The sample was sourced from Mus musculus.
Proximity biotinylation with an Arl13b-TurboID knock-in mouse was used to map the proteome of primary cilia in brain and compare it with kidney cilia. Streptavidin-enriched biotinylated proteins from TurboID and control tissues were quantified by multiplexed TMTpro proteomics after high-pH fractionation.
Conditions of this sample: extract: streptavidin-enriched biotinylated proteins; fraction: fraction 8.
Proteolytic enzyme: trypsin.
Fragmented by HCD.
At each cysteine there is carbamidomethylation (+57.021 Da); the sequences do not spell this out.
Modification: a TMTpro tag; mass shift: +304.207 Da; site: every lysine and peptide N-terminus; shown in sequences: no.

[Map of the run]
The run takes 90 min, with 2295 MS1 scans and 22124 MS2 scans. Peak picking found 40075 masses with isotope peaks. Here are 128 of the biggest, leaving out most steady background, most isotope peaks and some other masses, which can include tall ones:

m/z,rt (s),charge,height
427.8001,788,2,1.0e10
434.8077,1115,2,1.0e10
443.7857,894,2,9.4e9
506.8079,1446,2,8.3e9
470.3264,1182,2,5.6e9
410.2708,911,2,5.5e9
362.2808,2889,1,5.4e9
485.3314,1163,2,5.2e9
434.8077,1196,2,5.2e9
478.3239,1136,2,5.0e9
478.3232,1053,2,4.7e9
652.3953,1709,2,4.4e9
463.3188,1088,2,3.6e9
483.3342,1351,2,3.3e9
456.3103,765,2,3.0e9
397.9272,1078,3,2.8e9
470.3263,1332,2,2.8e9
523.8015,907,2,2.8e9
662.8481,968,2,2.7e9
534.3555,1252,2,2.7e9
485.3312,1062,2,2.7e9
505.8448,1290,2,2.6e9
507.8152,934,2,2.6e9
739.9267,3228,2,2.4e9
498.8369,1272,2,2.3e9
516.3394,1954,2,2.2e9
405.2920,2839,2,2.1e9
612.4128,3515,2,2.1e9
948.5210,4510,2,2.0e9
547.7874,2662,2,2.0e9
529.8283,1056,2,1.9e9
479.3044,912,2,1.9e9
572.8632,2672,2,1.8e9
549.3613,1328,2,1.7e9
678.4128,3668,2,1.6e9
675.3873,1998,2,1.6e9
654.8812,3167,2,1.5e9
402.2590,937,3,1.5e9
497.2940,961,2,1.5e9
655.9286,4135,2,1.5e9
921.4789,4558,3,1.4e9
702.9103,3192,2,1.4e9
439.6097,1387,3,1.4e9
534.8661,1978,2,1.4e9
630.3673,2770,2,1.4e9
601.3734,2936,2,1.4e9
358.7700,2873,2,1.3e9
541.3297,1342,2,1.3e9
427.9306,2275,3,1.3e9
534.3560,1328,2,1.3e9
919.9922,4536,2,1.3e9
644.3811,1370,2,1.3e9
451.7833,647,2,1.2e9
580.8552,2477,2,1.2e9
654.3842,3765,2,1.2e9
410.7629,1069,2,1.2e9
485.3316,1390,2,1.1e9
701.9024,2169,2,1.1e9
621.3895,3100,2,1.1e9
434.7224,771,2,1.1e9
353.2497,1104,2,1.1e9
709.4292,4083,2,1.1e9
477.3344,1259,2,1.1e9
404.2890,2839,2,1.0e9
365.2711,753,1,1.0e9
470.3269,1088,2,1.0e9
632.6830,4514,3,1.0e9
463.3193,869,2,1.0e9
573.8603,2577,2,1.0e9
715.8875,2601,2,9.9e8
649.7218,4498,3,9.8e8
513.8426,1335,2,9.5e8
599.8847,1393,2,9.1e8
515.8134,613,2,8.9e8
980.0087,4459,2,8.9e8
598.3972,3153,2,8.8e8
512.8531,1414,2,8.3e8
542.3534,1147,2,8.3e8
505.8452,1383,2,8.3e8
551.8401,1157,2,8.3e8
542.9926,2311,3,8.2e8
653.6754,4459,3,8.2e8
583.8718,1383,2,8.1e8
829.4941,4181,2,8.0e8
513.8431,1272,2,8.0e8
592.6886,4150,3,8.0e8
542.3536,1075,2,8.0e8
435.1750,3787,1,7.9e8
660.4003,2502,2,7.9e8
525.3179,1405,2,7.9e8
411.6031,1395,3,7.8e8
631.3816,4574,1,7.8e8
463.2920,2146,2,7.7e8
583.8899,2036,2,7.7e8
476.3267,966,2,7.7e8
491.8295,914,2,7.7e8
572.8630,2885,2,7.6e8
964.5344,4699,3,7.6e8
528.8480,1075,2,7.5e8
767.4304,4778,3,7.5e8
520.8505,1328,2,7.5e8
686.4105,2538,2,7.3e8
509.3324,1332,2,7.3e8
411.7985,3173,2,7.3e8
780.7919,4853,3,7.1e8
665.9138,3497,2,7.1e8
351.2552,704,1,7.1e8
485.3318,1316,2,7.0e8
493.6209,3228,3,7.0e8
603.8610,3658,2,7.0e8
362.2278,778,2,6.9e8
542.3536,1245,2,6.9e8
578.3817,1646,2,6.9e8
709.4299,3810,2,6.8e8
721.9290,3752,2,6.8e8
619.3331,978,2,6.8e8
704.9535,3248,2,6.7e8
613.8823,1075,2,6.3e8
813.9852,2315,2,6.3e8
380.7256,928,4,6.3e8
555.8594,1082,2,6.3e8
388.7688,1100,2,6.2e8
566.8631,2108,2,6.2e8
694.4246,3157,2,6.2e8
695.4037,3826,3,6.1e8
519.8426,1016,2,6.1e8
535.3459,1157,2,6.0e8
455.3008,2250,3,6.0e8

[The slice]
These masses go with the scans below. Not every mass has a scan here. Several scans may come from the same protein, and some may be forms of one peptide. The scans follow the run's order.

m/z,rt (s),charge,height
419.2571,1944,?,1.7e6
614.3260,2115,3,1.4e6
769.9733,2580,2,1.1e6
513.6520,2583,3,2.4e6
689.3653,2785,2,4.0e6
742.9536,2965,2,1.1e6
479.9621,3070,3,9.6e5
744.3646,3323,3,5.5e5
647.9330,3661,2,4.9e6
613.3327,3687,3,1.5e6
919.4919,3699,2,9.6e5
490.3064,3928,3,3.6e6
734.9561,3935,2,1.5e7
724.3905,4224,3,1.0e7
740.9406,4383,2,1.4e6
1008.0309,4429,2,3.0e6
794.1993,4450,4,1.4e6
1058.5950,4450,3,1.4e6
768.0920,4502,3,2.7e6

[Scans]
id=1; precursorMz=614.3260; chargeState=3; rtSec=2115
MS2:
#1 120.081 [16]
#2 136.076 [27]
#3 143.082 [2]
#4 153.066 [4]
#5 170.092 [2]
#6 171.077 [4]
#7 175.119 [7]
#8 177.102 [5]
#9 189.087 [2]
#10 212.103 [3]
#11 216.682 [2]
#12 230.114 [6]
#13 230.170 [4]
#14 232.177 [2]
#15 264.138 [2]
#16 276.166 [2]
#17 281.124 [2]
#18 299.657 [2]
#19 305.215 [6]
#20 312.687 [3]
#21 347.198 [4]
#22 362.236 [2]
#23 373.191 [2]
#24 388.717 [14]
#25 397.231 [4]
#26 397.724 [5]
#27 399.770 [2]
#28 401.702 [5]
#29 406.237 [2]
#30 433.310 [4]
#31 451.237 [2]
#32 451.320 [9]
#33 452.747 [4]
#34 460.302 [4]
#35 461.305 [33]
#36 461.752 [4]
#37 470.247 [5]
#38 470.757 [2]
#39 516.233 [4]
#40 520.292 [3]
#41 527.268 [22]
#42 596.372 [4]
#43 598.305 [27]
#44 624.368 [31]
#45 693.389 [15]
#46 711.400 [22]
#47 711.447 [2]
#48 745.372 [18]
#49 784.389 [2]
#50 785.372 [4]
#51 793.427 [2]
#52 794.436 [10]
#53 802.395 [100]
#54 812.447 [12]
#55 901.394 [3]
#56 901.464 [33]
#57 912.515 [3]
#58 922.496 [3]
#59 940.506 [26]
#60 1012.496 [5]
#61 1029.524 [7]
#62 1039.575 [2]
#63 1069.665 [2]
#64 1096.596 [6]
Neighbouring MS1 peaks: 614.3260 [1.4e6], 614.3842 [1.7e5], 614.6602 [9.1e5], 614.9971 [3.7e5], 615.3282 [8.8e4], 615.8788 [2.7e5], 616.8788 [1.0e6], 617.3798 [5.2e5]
Ion assignments:
  175.12 y1
  276.17 y2
  470.25 y4
  527.27 y5
  264.14 y5++
  598.31 y6
  299.66 y6++
  745.37 y7
  373.19 y7++
  802.40 y8
  401.70 y8++
  901.46 y9
  451.24 y9++
  1029.52 y10
  362.24 b1
  461.31 b2
  624.37 b3
  711.40 b4
  812.45 b5
  940.51 b6
  1039.58 b7
  1096.60 b8
  784.39 y8-H2O
  785.37 y8-NH3
  1012.50 y10-NH3
  693.39 b4-H2O
  794.44 b5-H2O
  922.50 b6-H2O
  433.31 a2
  596.37 a3
  912.52 a6
  171.08 internal-ST-H2O
  189.09 internal-ST
  212.10 internal-TQ-H2O
  230.11 internal-TQ
  120.08 immonium F
  136.08 immonium Y
  305.22 cleaved tag
Best hit: GVYSTQVGFAGGHTR
Assignment confidence: 0.99
Competing matches: -

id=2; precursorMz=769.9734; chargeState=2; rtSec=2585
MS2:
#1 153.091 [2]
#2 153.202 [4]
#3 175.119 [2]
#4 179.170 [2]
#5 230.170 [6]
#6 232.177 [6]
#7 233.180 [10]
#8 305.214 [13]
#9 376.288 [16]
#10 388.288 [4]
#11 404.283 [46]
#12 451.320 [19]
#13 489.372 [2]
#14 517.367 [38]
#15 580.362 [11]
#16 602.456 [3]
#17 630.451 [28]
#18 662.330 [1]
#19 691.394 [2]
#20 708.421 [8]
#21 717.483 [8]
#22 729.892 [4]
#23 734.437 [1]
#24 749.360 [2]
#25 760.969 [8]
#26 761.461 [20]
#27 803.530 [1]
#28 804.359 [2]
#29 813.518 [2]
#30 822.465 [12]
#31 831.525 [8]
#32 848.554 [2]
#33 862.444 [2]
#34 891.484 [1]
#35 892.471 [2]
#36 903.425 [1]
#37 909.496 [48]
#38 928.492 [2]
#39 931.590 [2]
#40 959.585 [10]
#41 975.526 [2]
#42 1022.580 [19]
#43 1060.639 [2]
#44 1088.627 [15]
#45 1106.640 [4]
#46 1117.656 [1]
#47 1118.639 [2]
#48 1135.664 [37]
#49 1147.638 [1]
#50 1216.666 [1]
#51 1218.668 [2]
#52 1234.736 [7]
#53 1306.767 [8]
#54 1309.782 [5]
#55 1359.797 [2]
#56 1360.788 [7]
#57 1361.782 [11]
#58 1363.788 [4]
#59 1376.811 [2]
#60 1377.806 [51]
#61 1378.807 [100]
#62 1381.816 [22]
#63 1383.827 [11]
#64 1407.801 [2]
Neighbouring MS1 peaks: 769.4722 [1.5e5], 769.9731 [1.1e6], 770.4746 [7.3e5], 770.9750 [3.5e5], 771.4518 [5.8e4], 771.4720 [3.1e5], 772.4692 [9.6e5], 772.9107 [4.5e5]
Ion assignments:
  451.32 y1
  580.36 y2
  708.42 y3
  822.47 y4
  909.50 y5
  1022.58 y6
  1135.66 y7
  404.28 b1
  517.37 b2
  630.45 b3
  717.48 b4
  831.53 b5
  959.59 b6
  1088.63 b7
  691.39 y3-NH3
  891.48 y5-H2O
  892.47 y5-NH3
  1117.66 y7-H2O
  1118.64 y7-NH3
  813.52 b5-H2O
  376.29 a1
  489.37 a2
  602.46 a3
  803.53 a5
  931.59 a6
  1060.64 a7
  760.97 precursor-H2O++
  761.46 precursor-NH3++
  305.21 cleaved tag
Best hit: VLISNQEK
Assignment confidence: 0.99
Competing matches: -

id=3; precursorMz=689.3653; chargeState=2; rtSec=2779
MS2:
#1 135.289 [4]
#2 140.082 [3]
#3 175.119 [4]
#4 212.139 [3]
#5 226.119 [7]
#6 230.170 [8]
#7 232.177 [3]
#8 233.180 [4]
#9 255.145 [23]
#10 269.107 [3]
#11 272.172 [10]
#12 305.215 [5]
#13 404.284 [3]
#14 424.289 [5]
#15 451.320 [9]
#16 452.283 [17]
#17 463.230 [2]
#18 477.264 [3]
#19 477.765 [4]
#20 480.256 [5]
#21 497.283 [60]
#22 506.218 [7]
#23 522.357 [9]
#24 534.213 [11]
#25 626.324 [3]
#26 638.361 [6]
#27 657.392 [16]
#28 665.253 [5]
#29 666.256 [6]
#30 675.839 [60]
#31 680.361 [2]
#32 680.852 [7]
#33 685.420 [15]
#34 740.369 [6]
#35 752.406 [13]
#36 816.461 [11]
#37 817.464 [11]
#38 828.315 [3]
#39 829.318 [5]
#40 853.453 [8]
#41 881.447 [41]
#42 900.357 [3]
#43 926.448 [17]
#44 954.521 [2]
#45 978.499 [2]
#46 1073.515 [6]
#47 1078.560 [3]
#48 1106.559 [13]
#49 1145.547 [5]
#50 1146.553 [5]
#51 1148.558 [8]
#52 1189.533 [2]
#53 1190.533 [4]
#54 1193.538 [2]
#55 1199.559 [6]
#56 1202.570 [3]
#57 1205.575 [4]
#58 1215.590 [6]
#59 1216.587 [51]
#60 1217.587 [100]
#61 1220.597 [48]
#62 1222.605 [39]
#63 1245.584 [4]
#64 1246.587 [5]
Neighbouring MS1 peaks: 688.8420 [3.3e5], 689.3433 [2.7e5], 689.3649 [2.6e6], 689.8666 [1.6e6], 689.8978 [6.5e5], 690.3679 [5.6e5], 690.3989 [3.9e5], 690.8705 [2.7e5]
Ion assignments:
  175.12 y1
  272.17 y2
  497.28 y4
  626.32 y5
  740.37 y6
  926.45 y7
  452.28 b1
  638.36 b2
  752.41 b3
  881.45 b4
  978.50 b5
  1106.56 b6
  255.15 y2-NH3
  480.26 y4-NH3
  424.29 a1
  853.45 a4
  1078.56 a6
  680.36 precursor-H2O++
  680.85 precursor-NH3++
  305.22 cleaved tag
Best hit: FWNEPQPR
Assignment confidence: 0.99
Competing matches: -

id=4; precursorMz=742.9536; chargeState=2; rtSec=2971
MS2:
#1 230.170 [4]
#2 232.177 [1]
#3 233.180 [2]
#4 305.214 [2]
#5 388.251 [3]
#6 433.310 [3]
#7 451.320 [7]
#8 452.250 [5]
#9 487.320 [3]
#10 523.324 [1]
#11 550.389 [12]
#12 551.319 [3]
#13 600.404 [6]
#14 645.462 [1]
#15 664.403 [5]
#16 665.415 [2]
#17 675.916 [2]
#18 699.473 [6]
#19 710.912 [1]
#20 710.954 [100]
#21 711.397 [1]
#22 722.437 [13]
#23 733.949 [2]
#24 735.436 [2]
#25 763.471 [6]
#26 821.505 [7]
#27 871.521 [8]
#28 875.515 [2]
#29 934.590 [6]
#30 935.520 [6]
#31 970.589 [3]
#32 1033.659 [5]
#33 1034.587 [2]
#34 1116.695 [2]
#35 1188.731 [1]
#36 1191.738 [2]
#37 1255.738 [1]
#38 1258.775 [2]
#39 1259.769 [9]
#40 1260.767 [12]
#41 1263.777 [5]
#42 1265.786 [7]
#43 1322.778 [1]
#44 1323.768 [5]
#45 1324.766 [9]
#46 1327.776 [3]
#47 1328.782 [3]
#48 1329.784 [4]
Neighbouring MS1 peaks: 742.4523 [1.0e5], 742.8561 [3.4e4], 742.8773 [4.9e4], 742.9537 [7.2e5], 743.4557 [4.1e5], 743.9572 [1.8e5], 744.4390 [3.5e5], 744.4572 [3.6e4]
Ion assignments:
  451.32 y1
  550.39 y2
  665.42 y3
  722.44 y4
  821.51 y5
  934.59 y6
  1033.66 y7
  452.25 b1
  551.32 b2
  664.40 b3
  763.47 b4
  935.52 b6
  1034.59 b7
  433.31 y1-H2O
  487.32 b2-CH4SO
  600.40 b3-CH4SO
  699.47 b4-CH4SO
  871.52 b6-CH4SO
  970.59 b7-CH4SO
  523.32 a2
  710.95 precursor-CH4SO++
  733.95 precursor-H2O++
  305.21 cleaved tag
Best hit: M(ox)VLVGDVK
Assignment confidence: 0.99
Competing matches: -

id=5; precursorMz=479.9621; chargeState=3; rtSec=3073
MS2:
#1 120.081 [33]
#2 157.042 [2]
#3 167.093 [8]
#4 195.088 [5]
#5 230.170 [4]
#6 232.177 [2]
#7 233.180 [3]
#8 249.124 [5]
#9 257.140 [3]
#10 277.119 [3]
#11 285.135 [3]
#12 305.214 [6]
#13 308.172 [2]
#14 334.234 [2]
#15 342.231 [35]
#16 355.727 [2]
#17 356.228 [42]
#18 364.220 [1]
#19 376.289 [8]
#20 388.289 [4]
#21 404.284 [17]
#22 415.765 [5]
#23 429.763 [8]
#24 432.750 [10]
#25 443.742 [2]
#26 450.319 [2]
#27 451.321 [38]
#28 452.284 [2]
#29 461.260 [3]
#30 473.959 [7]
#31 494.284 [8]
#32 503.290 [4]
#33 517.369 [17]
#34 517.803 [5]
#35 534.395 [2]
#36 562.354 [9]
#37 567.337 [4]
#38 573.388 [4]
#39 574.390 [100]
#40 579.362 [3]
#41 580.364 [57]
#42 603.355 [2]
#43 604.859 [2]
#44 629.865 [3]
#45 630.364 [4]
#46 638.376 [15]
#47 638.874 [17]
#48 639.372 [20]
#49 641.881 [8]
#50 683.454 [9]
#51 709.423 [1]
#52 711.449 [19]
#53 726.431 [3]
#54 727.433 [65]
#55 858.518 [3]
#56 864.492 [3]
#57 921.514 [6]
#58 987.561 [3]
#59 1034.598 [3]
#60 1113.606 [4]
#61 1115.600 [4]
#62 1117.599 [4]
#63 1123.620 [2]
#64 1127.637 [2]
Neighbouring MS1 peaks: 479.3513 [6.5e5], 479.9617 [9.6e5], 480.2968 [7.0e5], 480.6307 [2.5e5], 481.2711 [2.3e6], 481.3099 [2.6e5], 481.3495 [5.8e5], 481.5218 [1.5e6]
Ion assignments:
  451.32 y1
  580.36 y2
  727.43 y3
  364.22 y3++
  864.49 y4
  432.75 y4++
  921.51 y5
  461.26 y5++
  1034.60 y6
  517.80 y6++
  404.28 b1
  517.37 b2
  574.39 b3
  711.45 b4
  356.23 b4++
  858.52 b5
  429.76 b5++
  987.56 b6
  494.28 b6++
  562.35 y2-H2O
  709.42 y3-H2O
  376.29 a1
  683.45 a4
  473.96 precursor-H2O+++
  167.09 internal-GH-CO
  195.09 internal-GH
  249.12 internal-FE-CO
  257.14 internal-HF-CO
  277.12 internal-FE
  285.14 internal-HF
  308.17 internal-LGH
  120.08 immonium F
  305.21 cleaved tag
Best hit: VLGHFEK
Assignment confidence: 0.85
Competing matches: -

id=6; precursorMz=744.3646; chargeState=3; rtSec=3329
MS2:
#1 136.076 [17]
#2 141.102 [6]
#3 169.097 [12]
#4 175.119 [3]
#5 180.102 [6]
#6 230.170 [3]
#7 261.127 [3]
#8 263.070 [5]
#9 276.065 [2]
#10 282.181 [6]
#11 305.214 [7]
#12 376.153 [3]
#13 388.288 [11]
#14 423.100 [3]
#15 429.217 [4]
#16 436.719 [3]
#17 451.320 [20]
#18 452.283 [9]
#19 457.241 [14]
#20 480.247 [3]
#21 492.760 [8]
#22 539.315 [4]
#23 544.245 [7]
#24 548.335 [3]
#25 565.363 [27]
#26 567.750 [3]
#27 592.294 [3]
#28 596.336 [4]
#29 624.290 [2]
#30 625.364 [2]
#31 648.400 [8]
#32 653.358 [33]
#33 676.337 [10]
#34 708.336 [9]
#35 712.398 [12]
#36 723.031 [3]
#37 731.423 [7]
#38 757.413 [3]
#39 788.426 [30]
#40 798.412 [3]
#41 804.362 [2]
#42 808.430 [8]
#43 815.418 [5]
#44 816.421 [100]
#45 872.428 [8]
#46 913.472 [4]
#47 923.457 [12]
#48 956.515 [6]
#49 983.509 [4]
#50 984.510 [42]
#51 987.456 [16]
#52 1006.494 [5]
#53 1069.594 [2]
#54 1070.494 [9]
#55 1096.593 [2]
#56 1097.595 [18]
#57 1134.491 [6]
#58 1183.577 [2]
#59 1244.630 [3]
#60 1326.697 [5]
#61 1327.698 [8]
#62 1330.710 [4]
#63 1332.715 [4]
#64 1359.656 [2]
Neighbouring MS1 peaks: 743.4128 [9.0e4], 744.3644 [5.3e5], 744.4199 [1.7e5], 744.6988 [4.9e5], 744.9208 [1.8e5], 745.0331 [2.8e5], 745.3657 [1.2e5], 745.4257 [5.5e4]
Ion assignments:
  451.32 y1
  565.36 y2
  712.40 y3
  872.43 y4
  436.72 y4++
  987.46 y5
  1134.49 y6
  567.75 y6++
  624.29 y7++
  708.34 y9++
  452.28 b1
  539.32 b2
  596.34 b3
  653.36 b4
  816.42 b5
  913.47 b6
  984.51 b7
  1097.60 b8
  1244.63 b9
  1359.66 b10
  548.34 y2-NH3
  648.40 y3-CH4SO
  808.43 y4-CH4SO
  923.46 y5-CH4SO
  1070.49 y6-CH4SO
  1183.58 y7-CH4SO
  592.29 y7-CH4SO++
  676.34 y9-CH4SO++
  798.41 b5-H2O
  625.36 a4
  788.43 a5
  956.52 a7
  1069.59 a8
  723.03 precursor-CH4SO+++
  141.10 internal-PA-CO
  169.10 internal-PA
  261.13 internal-LM(ox)
  263.07 internal-M(ox)D
  276.07 internal-DC
  282.18 internal-PAL
  376.15 internal-LM(ox)D
  423.10 internal-M(ox)DC
  429.22 internal-PALM(ox)
  544.25 internal-PALM(ox)D
  136.08 immonium Y
  305.21 cleaved tag
Best hit: FSGGYPALM(ox)DCM(ox)NK
Assignment confidence: 0.99
Competing matches: -

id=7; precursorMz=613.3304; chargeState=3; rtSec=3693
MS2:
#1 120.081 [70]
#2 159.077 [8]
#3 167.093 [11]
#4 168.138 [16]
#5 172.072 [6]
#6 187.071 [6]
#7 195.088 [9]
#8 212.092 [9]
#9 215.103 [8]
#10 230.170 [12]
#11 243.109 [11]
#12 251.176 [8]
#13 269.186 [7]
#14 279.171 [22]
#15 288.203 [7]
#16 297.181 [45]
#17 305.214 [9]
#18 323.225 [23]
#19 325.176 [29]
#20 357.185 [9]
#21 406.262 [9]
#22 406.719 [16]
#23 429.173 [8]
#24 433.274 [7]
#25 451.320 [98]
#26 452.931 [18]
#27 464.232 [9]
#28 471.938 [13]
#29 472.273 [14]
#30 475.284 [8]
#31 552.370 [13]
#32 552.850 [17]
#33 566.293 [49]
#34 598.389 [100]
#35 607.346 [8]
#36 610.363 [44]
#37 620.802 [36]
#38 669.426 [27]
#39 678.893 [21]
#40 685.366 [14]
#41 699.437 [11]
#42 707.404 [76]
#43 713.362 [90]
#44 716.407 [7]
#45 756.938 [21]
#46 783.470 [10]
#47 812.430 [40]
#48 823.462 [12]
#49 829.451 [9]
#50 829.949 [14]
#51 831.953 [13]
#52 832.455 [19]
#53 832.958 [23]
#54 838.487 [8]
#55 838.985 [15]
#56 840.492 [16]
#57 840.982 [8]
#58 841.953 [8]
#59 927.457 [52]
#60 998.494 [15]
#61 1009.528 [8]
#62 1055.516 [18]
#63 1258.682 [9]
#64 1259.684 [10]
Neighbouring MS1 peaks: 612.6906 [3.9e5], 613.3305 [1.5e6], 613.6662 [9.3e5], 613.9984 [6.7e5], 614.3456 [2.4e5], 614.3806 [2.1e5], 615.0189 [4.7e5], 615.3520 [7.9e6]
Ion assignments:
  451.32 y1
  598.39 y2
  669.43 y3
  783.47 y4
  840.49 y5
  406.26 b1
  566.29 b2
  713.36 b3
  812.43 b4
  927.46 b5
  998.49 b6
  1055.52 b7
  823.46 y5-NH3
  1009.53 y7-NH3
  685.37 a3
  159.08 internal-DA-CO
  172.07 internal-GN
  187.07 internal-DA
  215.10 internal-VD
  243.11 internal-AGN
  120.08 immonium F
  305.21 cleaved tag
Best hit: TCFVDAGNAFK
Assignment confidence: 0.99
Competing matches: -

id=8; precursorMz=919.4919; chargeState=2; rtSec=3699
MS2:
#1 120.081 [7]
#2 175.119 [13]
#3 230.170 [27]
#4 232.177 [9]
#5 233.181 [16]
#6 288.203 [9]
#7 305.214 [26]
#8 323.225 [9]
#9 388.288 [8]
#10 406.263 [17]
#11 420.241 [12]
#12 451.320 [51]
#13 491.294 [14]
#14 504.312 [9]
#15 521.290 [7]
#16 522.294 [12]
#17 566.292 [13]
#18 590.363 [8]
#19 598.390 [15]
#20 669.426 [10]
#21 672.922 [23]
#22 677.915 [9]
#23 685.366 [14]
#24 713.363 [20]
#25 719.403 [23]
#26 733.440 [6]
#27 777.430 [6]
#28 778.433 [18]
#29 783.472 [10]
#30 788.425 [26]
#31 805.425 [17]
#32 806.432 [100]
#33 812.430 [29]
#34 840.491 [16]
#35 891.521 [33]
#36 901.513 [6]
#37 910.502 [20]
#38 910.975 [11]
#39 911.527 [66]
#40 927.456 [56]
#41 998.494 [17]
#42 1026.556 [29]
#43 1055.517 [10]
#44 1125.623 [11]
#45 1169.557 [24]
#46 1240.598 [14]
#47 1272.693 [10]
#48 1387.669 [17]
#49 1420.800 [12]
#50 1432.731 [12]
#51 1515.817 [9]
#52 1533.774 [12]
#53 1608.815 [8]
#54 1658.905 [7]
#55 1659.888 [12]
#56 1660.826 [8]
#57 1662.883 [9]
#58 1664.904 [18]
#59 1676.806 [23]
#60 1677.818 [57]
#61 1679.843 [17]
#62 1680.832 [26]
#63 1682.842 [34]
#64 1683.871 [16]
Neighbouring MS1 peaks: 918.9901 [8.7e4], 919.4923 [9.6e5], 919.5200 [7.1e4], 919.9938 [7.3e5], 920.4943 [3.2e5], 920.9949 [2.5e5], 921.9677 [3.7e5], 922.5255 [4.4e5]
The same neutral mass as scan 7, in a different charge state and at about the same time. The peaks in common include that scan's b5, b6, b7, y1, y2, y3, y4 and y5.
Ion assignments:
  451.32 y1
  598.39 y2
  669.43 y3
  783.47 y4
  840.49 y5
  911.53 y6
  1026.56 y7
  1125.62 y8
  1272.69 y9
  1432.73 y10
  406.26 b1
  566.29 b2
  713.36 b3
  812.43 b4
  927.46 b5
  998.49 b6
  1055.52 b7
  1169.56 b8
  1240.60 b9
  1387.67 b10
  685.37 a3
  910.98 precursor-NH3++
  120.08 immonium F
  305.21 cleaved tag
Best hit: TCFVDAGNAFK
Assignment confidence: 0.99
Competing matches: -

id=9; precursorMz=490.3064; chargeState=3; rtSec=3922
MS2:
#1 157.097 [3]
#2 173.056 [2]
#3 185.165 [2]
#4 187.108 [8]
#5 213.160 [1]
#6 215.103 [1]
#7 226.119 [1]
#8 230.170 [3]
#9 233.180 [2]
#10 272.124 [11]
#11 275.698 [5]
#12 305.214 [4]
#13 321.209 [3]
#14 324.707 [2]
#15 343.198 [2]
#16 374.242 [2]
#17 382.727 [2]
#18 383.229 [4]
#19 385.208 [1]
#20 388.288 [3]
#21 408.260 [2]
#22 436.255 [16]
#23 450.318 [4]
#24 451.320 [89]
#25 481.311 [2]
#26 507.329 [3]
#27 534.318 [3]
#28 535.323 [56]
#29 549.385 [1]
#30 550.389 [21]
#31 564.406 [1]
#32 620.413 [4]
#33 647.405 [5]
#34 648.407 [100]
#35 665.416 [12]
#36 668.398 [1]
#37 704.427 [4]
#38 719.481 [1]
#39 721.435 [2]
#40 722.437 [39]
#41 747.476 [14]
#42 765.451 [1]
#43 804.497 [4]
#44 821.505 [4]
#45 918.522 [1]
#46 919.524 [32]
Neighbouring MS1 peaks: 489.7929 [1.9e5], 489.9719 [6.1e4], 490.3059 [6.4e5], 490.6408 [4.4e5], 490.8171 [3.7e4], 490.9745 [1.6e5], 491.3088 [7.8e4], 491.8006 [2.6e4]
Relative to scan 4, this peptide measures about 16.00 Da lighter. The peaks in common include that scan's y1, y2, y3, y4 and y5. Shifted by that mass: that scan's b1 to 436.26, b2 to 535.32, b3 to 648.41, b4 to 747.48, b6 to 919.52.
Ion assignments:
  451.32 y1
  550.39 y2
  275.70 y2++
  665.42 y3
  722.44 y4
  821.51 y5
  436.26 b1
  535.32 b2
  648.41 b3
  747.48 b4
  804.50 b5
  919.52 b6
  647.41 y3-H2O
  704.43 y4-H2O
  408.26 a1
  507.33 a2
  620.41 a3
  719.48 a4
  157.10 internal-VG
  173.06 internal-GD
  185.17 internal-VL-CO
  187.11 internal-DV-CO
  213.16 internal-VL
  215.10 internal-DV
  272.12 internal-VGD
  385.21 internal-LVGD
  305.21 cleaved tag
Best hit: MVLVGDVK
Assignment confidence: 0.99
Competing matches: -

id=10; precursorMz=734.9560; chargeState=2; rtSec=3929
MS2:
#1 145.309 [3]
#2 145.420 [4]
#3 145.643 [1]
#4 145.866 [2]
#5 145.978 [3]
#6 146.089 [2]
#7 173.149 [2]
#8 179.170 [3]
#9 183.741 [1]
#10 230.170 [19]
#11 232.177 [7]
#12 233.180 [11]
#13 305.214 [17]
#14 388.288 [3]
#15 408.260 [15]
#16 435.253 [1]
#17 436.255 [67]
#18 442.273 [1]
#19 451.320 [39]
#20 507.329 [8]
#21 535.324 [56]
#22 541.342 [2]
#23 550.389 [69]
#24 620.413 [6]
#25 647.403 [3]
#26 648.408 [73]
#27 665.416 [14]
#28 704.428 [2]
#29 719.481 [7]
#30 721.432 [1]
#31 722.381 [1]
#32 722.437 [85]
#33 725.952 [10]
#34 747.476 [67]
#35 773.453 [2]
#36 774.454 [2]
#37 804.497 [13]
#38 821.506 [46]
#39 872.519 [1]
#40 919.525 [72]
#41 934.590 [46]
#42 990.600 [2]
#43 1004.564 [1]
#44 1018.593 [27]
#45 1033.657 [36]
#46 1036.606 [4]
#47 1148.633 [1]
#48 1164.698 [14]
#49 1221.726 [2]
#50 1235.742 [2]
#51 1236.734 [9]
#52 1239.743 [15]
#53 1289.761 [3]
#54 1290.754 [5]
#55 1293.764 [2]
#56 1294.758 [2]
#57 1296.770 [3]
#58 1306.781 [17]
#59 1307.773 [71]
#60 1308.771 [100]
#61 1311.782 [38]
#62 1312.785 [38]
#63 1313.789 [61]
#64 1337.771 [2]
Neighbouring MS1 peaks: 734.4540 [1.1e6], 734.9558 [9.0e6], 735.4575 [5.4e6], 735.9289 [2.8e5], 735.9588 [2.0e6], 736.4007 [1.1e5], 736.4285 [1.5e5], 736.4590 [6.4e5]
Same neutral mass as scan 9, at another charge and at about the same time. The peaks in common include that scan's b4, b5, b6, y1, y2, y3, y4 and y5.
Ion assignments:
  451.32 y1
  550.39 y2
  665.42 y3
  722.44 y4
  821.51 y5
  934.59 y6
  1033.66 y7
  436.26 b1
  535.32 b2
  648.41 b3
  747.48 b4
  804.50 b5
  919.53 b6
  1018.59 b7
  647.40 y3-H2O
  704.43 y4-H2O
  408.26 a1
  507.33 a2
  620.41 a3
  719.48 a4
  990.60 a7
  725.95 precursor-H2O++
  305.21 cleaved tag
Best hit: MVLVGDVK
Assignment confidence: 0.99
Competing matches: -

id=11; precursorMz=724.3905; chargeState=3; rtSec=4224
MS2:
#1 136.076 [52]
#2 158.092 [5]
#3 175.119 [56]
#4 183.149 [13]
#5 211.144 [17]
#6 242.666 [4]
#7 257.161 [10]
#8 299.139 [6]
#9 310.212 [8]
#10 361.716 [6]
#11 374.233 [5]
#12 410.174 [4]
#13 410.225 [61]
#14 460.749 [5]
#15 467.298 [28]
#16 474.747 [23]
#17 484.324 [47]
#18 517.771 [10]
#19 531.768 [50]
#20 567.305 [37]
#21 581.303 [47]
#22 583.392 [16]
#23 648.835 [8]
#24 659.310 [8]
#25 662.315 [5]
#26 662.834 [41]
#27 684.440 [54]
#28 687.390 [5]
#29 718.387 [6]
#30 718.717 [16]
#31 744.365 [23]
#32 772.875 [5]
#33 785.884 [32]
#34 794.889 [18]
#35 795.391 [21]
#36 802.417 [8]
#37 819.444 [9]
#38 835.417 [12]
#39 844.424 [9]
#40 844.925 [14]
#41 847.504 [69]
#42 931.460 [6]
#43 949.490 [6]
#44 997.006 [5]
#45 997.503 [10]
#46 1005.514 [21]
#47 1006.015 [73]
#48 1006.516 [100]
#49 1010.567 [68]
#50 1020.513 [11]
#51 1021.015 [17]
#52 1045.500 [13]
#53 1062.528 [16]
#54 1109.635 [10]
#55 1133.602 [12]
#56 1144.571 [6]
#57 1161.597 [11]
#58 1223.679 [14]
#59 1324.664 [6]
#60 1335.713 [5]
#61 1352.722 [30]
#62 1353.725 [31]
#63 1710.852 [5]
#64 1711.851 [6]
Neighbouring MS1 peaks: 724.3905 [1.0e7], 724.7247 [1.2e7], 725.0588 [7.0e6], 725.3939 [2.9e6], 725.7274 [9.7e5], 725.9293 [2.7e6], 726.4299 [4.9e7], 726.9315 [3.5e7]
Ion assignments:
  175.12 y1
  484.32 y4
  242.67 y4++
  583.39 y5
  684.44 y6
  847.50 y7
  1010.57 y8
  1109.64 y9
  1223.68 y10
  1352.72 y11
  1710.85 y14
  819.44 b4
  410.23 b4++
  474.75 b5++
  1062.53 b6
  531.77 b6++
  1161.60 b7
  581.30 b7++
  1324.66 b8
  662.83 b8++
  744.37 b9++
  794.89 b10++
  844.42 b11++
  949.49 b13++
  158.09 y1-NH3
  257.16 y2-NH3
  467.30 y4-NH3
  687.39 b3-NH3
  802.42 b4-NH3
  931.46 b5-NH3
  1045.50 b6-NH3
  1144.57 b7-NH3
  785.88 b10-H2O++
  835.42 b11-H2O++
  1133.60 a7
  718.39 precursor-H2O+++
  718.72 precursor-NH3+++
  183.15 internal-PL-CO
  211.14 internal-PL
  310.21 internal-VPL
  136.08 immonium Y
  795.39 b10++ isotope
  844.93 b11++ isotope
  1353.73 y11 isotope
  1711.85 y14 isotope
Best hit: RGWDENVYYTVPLVR
Assignment confidence: 0.99
Competing matches: -

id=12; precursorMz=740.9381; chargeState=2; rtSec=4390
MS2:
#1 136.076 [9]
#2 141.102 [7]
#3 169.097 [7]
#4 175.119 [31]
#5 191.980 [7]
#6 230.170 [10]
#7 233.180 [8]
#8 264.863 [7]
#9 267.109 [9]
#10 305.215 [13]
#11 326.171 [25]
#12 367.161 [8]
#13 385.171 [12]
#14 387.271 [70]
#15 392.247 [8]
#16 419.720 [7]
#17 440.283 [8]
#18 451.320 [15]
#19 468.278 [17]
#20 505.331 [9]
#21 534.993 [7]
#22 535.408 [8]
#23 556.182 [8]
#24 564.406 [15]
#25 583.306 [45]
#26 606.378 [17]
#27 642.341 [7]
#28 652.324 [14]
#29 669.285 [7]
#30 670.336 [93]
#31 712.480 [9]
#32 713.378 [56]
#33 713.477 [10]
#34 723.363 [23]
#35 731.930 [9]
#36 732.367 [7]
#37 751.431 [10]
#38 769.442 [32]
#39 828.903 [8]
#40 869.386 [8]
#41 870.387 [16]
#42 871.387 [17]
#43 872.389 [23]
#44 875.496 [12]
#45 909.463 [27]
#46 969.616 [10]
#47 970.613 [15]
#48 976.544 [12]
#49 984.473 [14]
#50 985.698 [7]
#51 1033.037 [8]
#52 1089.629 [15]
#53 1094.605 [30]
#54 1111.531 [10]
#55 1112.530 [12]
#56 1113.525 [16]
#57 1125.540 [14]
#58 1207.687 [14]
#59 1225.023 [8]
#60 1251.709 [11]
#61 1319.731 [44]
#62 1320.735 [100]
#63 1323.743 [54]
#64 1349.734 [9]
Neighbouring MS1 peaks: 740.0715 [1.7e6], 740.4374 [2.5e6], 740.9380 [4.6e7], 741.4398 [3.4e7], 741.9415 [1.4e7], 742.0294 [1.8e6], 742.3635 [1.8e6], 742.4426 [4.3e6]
Ion assignments:
  175.12 y1
  387.27 y3
  875.50 y7
  976.54 y8
  1089.63 y9
  392.25 b1
  505.33 b2
  606.38 b3
  769.44 b4
  1094.61 b7
  1207.69 b8
  751.43 b4-H2O
  731.93 precursor-H2O++
  326.17 internal-PLD
  136.08 immonium Y
  305.22 cleaved tag
Best hit: SLTYPLDLVR
Assignment confidence: 0.99
Competing matches: -

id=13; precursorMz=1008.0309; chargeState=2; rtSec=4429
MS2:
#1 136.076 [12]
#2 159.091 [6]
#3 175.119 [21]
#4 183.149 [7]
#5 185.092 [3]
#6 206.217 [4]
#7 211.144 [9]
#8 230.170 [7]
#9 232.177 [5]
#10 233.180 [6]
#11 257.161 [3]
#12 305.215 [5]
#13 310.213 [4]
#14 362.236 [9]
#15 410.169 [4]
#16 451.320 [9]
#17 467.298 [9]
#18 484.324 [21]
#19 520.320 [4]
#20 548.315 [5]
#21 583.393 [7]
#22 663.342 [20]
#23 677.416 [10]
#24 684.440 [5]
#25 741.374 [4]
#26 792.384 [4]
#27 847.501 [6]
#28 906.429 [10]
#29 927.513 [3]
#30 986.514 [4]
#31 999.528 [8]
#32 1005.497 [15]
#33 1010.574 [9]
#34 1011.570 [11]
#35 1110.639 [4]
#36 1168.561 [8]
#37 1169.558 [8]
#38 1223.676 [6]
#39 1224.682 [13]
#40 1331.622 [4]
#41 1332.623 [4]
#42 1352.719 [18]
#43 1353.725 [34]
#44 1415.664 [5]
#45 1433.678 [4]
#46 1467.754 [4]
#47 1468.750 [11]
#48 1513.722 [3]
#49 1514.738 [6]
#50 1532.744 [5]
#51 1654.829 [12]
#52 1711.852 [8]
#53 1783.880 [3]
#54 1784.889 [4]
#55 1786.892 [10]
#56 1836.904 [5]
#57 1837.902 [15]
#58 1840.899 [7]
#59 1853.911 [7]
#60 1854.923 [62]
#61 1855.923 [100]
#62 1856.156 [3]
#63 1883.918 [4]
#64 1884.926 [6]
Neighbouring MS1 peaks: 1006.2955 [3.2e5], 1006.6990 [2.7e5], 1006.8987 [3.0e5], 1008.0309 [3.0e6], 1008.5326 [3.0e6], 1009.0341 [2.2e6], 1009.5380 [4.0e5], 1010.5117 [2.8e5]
Against scan 11, this peptide measures about 156.10 Da lighter. Shared peaks include scan 11's y1, y4, y5, y6, y7, y8, y10 and y11. Moved by the same mass: that scan's b4 to 663.34 (b3 here), b6 to 906.43 (b5 here), b7 to 1005.50 (b6 here), b8 to 1168.56 (b7 here).
Ion assignments:
  175.12 y1
  484.32 y4
  583.39 y5
  684.44 y6
  847.50 y7
  1010.57 y8
  1223.68 y10
  1352.72 y11
  1467.75 y12
  362.24 b1
  548.32 b2
  663.34 b3
  792.38 b4
  906.43 b5
  1005.50 b6
  1168.56 b7
  1331.62 b8
  257.16 y2-NH3
  467.30 y4-NH3
  1513.72 b10-H2O
  520.32 a2
  310.21 internal-VPL
  136.08 immonium Y
  159.09 immonium W
  305.22 cleaved tag
  1169.56 b7 isotope
  1332.62 b8 isotope
Best hit: GWDENVYYTVPLVR
Assignment confidence: 0.99
Competing matches: -

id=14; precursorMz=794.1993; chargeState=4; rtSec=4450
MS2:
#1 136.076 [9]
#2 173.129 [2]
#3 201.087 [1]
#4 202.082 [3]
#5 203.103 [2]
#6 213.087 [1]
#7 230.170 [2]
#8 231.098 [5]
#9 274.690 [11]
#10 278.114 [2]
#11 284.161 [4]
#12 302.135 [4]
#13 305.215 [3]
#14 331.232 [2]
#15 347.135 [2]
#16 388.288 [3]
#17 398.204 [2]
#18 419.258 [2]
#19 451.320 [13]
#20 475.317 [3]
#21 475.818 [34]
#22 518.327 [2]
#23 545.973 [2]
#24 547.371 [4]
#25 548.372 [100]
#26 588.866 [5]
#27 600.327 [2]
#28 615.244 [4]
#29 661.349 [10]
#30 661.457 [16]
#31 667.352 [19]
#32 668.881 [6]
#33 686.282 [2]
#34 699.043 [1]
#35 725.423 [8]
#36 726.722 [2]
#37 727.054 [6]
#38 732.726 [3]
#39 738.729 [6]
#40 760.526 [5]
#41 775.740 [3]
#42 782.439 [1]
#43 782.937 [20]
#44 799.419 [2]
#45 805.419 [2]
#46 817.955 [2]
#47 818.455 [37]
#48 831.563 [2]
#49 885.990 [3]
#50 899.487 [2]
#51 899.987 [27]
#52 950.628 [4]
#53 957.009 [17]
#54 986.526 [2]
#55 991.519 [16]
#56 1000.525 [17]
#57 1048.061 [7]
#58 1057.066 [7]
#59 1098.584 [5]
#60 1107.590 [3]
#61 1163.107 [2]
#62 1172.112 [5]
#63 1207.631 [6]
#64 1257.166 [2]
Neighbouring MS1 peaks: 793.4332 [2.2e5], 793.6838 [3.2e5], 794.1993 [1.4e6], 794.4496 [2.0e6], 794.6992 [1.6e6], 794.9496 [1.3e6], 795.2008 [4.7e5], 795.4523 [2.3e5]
Ion assignments:
  451.32 y1
  548.37 y2
  274.69 y2++
  661.46 y3
  331.23 y3++
  760.53 y4
  831.56 y5
  419.26 b1
  518.33 b2
  950.63 b3
  475.82 b3++
  588.87 b5++
  668.88 b6++
  725.42 b7++
  782.94 b8++
  818.46 b9++
  899.99 b10++
  957.01 b11++
  1000.53 b12++
  1057.07 b13++
  1107.59 b14++
  1172.11 b15++
  1207.63 b16++
  1257.17 b17++
  991.52 b12-H2O++
  1048.06 b13-H2O++
  1098.58 b14-H2O++
  1163.11 b15-H2O++
  201.09 internal-EA
  202.08 internal-NS
  203.10 internal-TE-CO
  213.09 internal-TE-H2O
  231.10 internal-TE
  278.11 internal-YN
  302.14 internal-TEA
  615.24 internal-PECLD
  686.28 internal-PECLDA
  136.08 immonium Y
  305.22 cleaved tag
Best hit: NVKPECLDAYNSLTEAVLPK
Assignment confidence: 0.99
Competing matches: -

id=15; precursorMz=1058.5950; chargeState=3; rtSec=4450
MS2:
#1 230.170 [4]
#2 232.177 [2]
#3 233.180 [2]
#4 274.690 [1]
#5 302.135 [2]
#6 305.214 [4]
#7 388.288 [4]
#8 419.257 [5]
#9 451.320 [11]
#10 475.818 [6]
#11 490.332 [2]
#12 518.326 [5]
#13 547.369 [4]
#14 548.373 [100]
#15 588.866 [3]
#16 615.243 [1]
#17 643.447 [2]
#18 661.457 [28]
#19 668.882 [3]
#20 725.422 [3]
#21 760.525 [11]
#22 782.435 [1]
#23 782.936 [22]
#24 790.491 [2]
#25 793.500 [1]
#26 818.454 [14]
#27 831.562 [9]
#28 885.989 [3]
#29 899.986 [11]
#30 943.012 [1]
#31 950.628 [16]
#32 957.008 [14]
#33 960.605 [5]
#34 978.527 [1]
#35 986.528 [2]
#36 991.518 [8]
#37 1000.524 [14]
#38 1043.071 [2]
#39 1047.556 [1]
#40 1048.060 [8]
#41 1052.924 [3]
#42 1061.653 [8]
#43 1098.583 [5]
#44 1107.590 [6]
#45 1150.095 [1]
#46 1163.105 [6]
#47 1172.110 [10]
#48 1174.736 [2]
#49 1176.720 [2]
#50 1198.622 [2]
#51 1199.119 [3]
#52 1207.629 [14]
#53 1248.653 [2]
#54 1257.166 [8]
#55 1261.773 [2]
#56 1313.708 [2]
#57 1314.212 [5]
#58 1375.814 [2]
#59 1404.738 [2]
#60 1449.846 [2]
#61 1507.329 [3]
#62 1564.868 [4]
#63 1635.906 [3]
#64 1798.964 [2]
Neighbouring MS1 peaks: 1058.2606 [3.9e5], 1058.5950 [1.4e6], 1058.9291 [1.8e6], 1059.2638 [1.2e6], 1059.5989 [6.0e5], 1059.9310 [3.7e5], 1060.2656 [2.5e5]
Same neutral mass as scan 14, in a different charge state and at about the same time. Recurring here: that scan's b16++, b17++, y1, y2, y2++, y3, y4 and y5.
Ion assignments:
  451.32 y1
  548.37 y2
  274.69 y2++
  661.46 y3
  760.53 y4
  831.56 y5
  960.61 y6
  1061.65 y7
  1174.74 y8
  1261.77 y9
  1375.81 y10
  419.26 b1
  518.33 b2
  950.63 b3
  475.82 b3++
  1176.72 b5
  588.87 b5++
  668.88 b6++
  1449.85 b7
  725.42 b7++
  1564.87 b8
  782.94 b8++
  1635.91 b9
  818.45 b9++
  1798.96 b10
  899.99 b10++
  957.01 b11++
  1000.52 b12++
  1107.59 b14++
  1172.11 b15++
  1207.63 b16++
  1257.17 b17++
  1313.71 b18++
  643.45 y3-H2O
  991.52 b12-H2O++
  1048.06 b13-H2O++
  1098.58 b14-H2O++
  1163.11 b15-H2O++
  1198.62 b16-H2O++
  1199.12 b16-NH3++
  1248.65 b17-NH3++
  490.33 a2
  1052.92 precursor-NH3+++
  302.14 internal-TEA
  615.24 internal-PECLD
  305.21 cleaved tag
  1314.21 b18++ isotope
Best hit: NVKPECLDAYNSLTEAVLPK
Assignment confidence: 0.99
Competing matches: -

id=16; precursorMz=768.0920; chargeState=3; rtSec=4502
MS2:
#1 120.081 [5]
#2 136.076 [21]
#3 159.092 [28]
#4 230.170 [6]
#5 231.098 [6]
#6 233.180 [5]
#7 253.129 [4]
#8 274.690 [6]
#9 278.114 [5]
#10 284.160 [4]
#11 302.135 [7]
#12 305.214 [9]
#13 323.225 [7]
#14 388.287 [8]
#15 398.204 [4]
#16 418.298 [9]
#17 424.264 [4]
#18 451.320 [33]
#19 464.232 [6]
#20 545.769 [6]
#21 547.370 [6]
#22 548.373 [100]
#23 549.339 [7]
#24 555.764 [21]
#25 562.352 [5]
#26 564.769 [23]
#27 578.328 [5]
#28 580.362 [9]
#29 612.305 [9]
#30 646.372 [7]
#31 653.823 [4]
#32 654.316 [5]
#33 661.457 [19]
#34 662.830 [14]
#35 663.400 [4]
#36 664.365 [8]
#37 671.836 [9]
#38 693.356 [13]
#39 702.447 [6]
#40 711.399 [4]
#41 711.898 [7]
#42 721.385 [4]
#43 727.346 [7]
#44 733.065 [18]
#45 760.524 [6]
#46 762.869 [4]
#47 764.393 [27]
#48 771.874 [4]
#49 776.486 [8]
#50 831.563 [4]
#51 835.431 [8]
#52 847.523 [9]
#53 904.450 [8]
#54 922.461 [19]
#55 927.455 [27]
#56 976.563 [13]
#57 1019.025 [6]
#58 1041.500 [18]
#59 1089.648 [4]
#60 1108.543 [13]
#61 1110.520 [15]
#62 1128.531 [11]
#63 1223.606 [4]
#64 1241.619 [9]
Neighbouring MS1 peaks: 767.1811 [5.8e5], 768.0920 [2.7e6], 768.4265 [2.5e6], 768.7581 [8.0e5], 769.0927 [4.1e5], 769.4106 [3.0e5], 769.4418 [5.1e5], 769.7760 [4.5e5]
Relative to scan 15, this peptide measures about 871.51 Da lighter. The peaks in common include that scan's y1, y2, y2++, y3, y4 and y5. Moved by the same mass: that scan's b7 to 578.33 (b2 here), b8 to 693.36 (b3 here), b9 to 764.39 (b4 here), b10 to 927.46 (b5 here).
Ion assignments:
  451.32 y1
  548.37 y2
  274.69 y2++
  661.46 y3
  760.52 y4
  831.56 y5
  578.33 b2
  693.36 b3
  764.39 b4
  927.46 b5
  1041.50 b6
  1128.53 b7
  1241.62 b8
  1110.52 b7-H2O
  1223.61 b8-H2O
  231.10 internal-TE
  278.11 internal-YN
  302.14 internal-TEA
  136.08 immonium Y
  305.21 cleaved tag
Best hit: CLDAYNSLTEAVLPK
Assignment confidence: 0.98
Competing matches: -

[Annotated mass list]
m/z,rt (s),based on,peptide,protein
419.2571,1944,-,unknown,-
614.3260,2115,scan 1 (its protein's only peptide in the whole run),GVYSTQVGFAGGHTR,Msra (rests on one peptide)
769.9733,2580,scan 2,VLISNQEK,Ipo7
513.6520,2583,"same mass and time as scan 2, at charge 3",VLISNQEK,Ipo7
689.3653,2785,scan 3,FWNEPQPR,Nipsnap1
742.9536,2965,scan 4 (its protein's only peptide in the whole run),M(ox)VLVGDVK,Prps2 (or a close relative) (rests on one peptide)
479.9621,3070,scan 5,VLGHFEK,-
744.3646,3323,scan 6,FSGGYPALM(ox)DCM(ox)NK,Nipsnap1
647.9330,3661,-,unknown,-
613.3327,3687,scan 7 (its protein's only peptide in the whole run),TCFVDAGNAFK,Napa (rests on one peptide)
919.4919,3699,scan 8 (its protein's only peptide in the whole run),TCFVDAGNAFK,Napa (rests on one peptide)
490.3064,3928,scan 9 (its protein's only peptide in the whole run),MVLVGDVK,Prps2 (or a close relative) (rests on one peptide)
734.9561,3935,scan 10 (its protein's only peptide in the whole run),MVLVGDVK,Prps2 (or a close relative) (rests on one peptide)
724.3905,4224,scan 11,RGWDENVYYTVPLVR,Nipsnap1
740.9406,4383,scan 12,SLTYPLDLVR,Slc25a42
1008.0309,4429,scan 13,GWDENVYYTVPLVR,Nipsnap1
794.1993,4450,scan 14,NVKPECLDAYNSLTEAVLPK,Nipsnap1
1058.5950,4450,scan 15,NVKPECLDAYNSLTEAVLPK,Nipsnap1
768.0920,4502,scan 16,CLDAYNSLTEAVLPK,Nipsnap1

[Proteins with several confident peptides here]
- Scans 3, 6, 11, 13, 14, 15 and 16: 6 peptides of Protein NipSnap homolog 1 (Nipsnap1, O55125). These scans cover residues 78-97, 128-141, 172-179 and 254-268 of its 284 residues.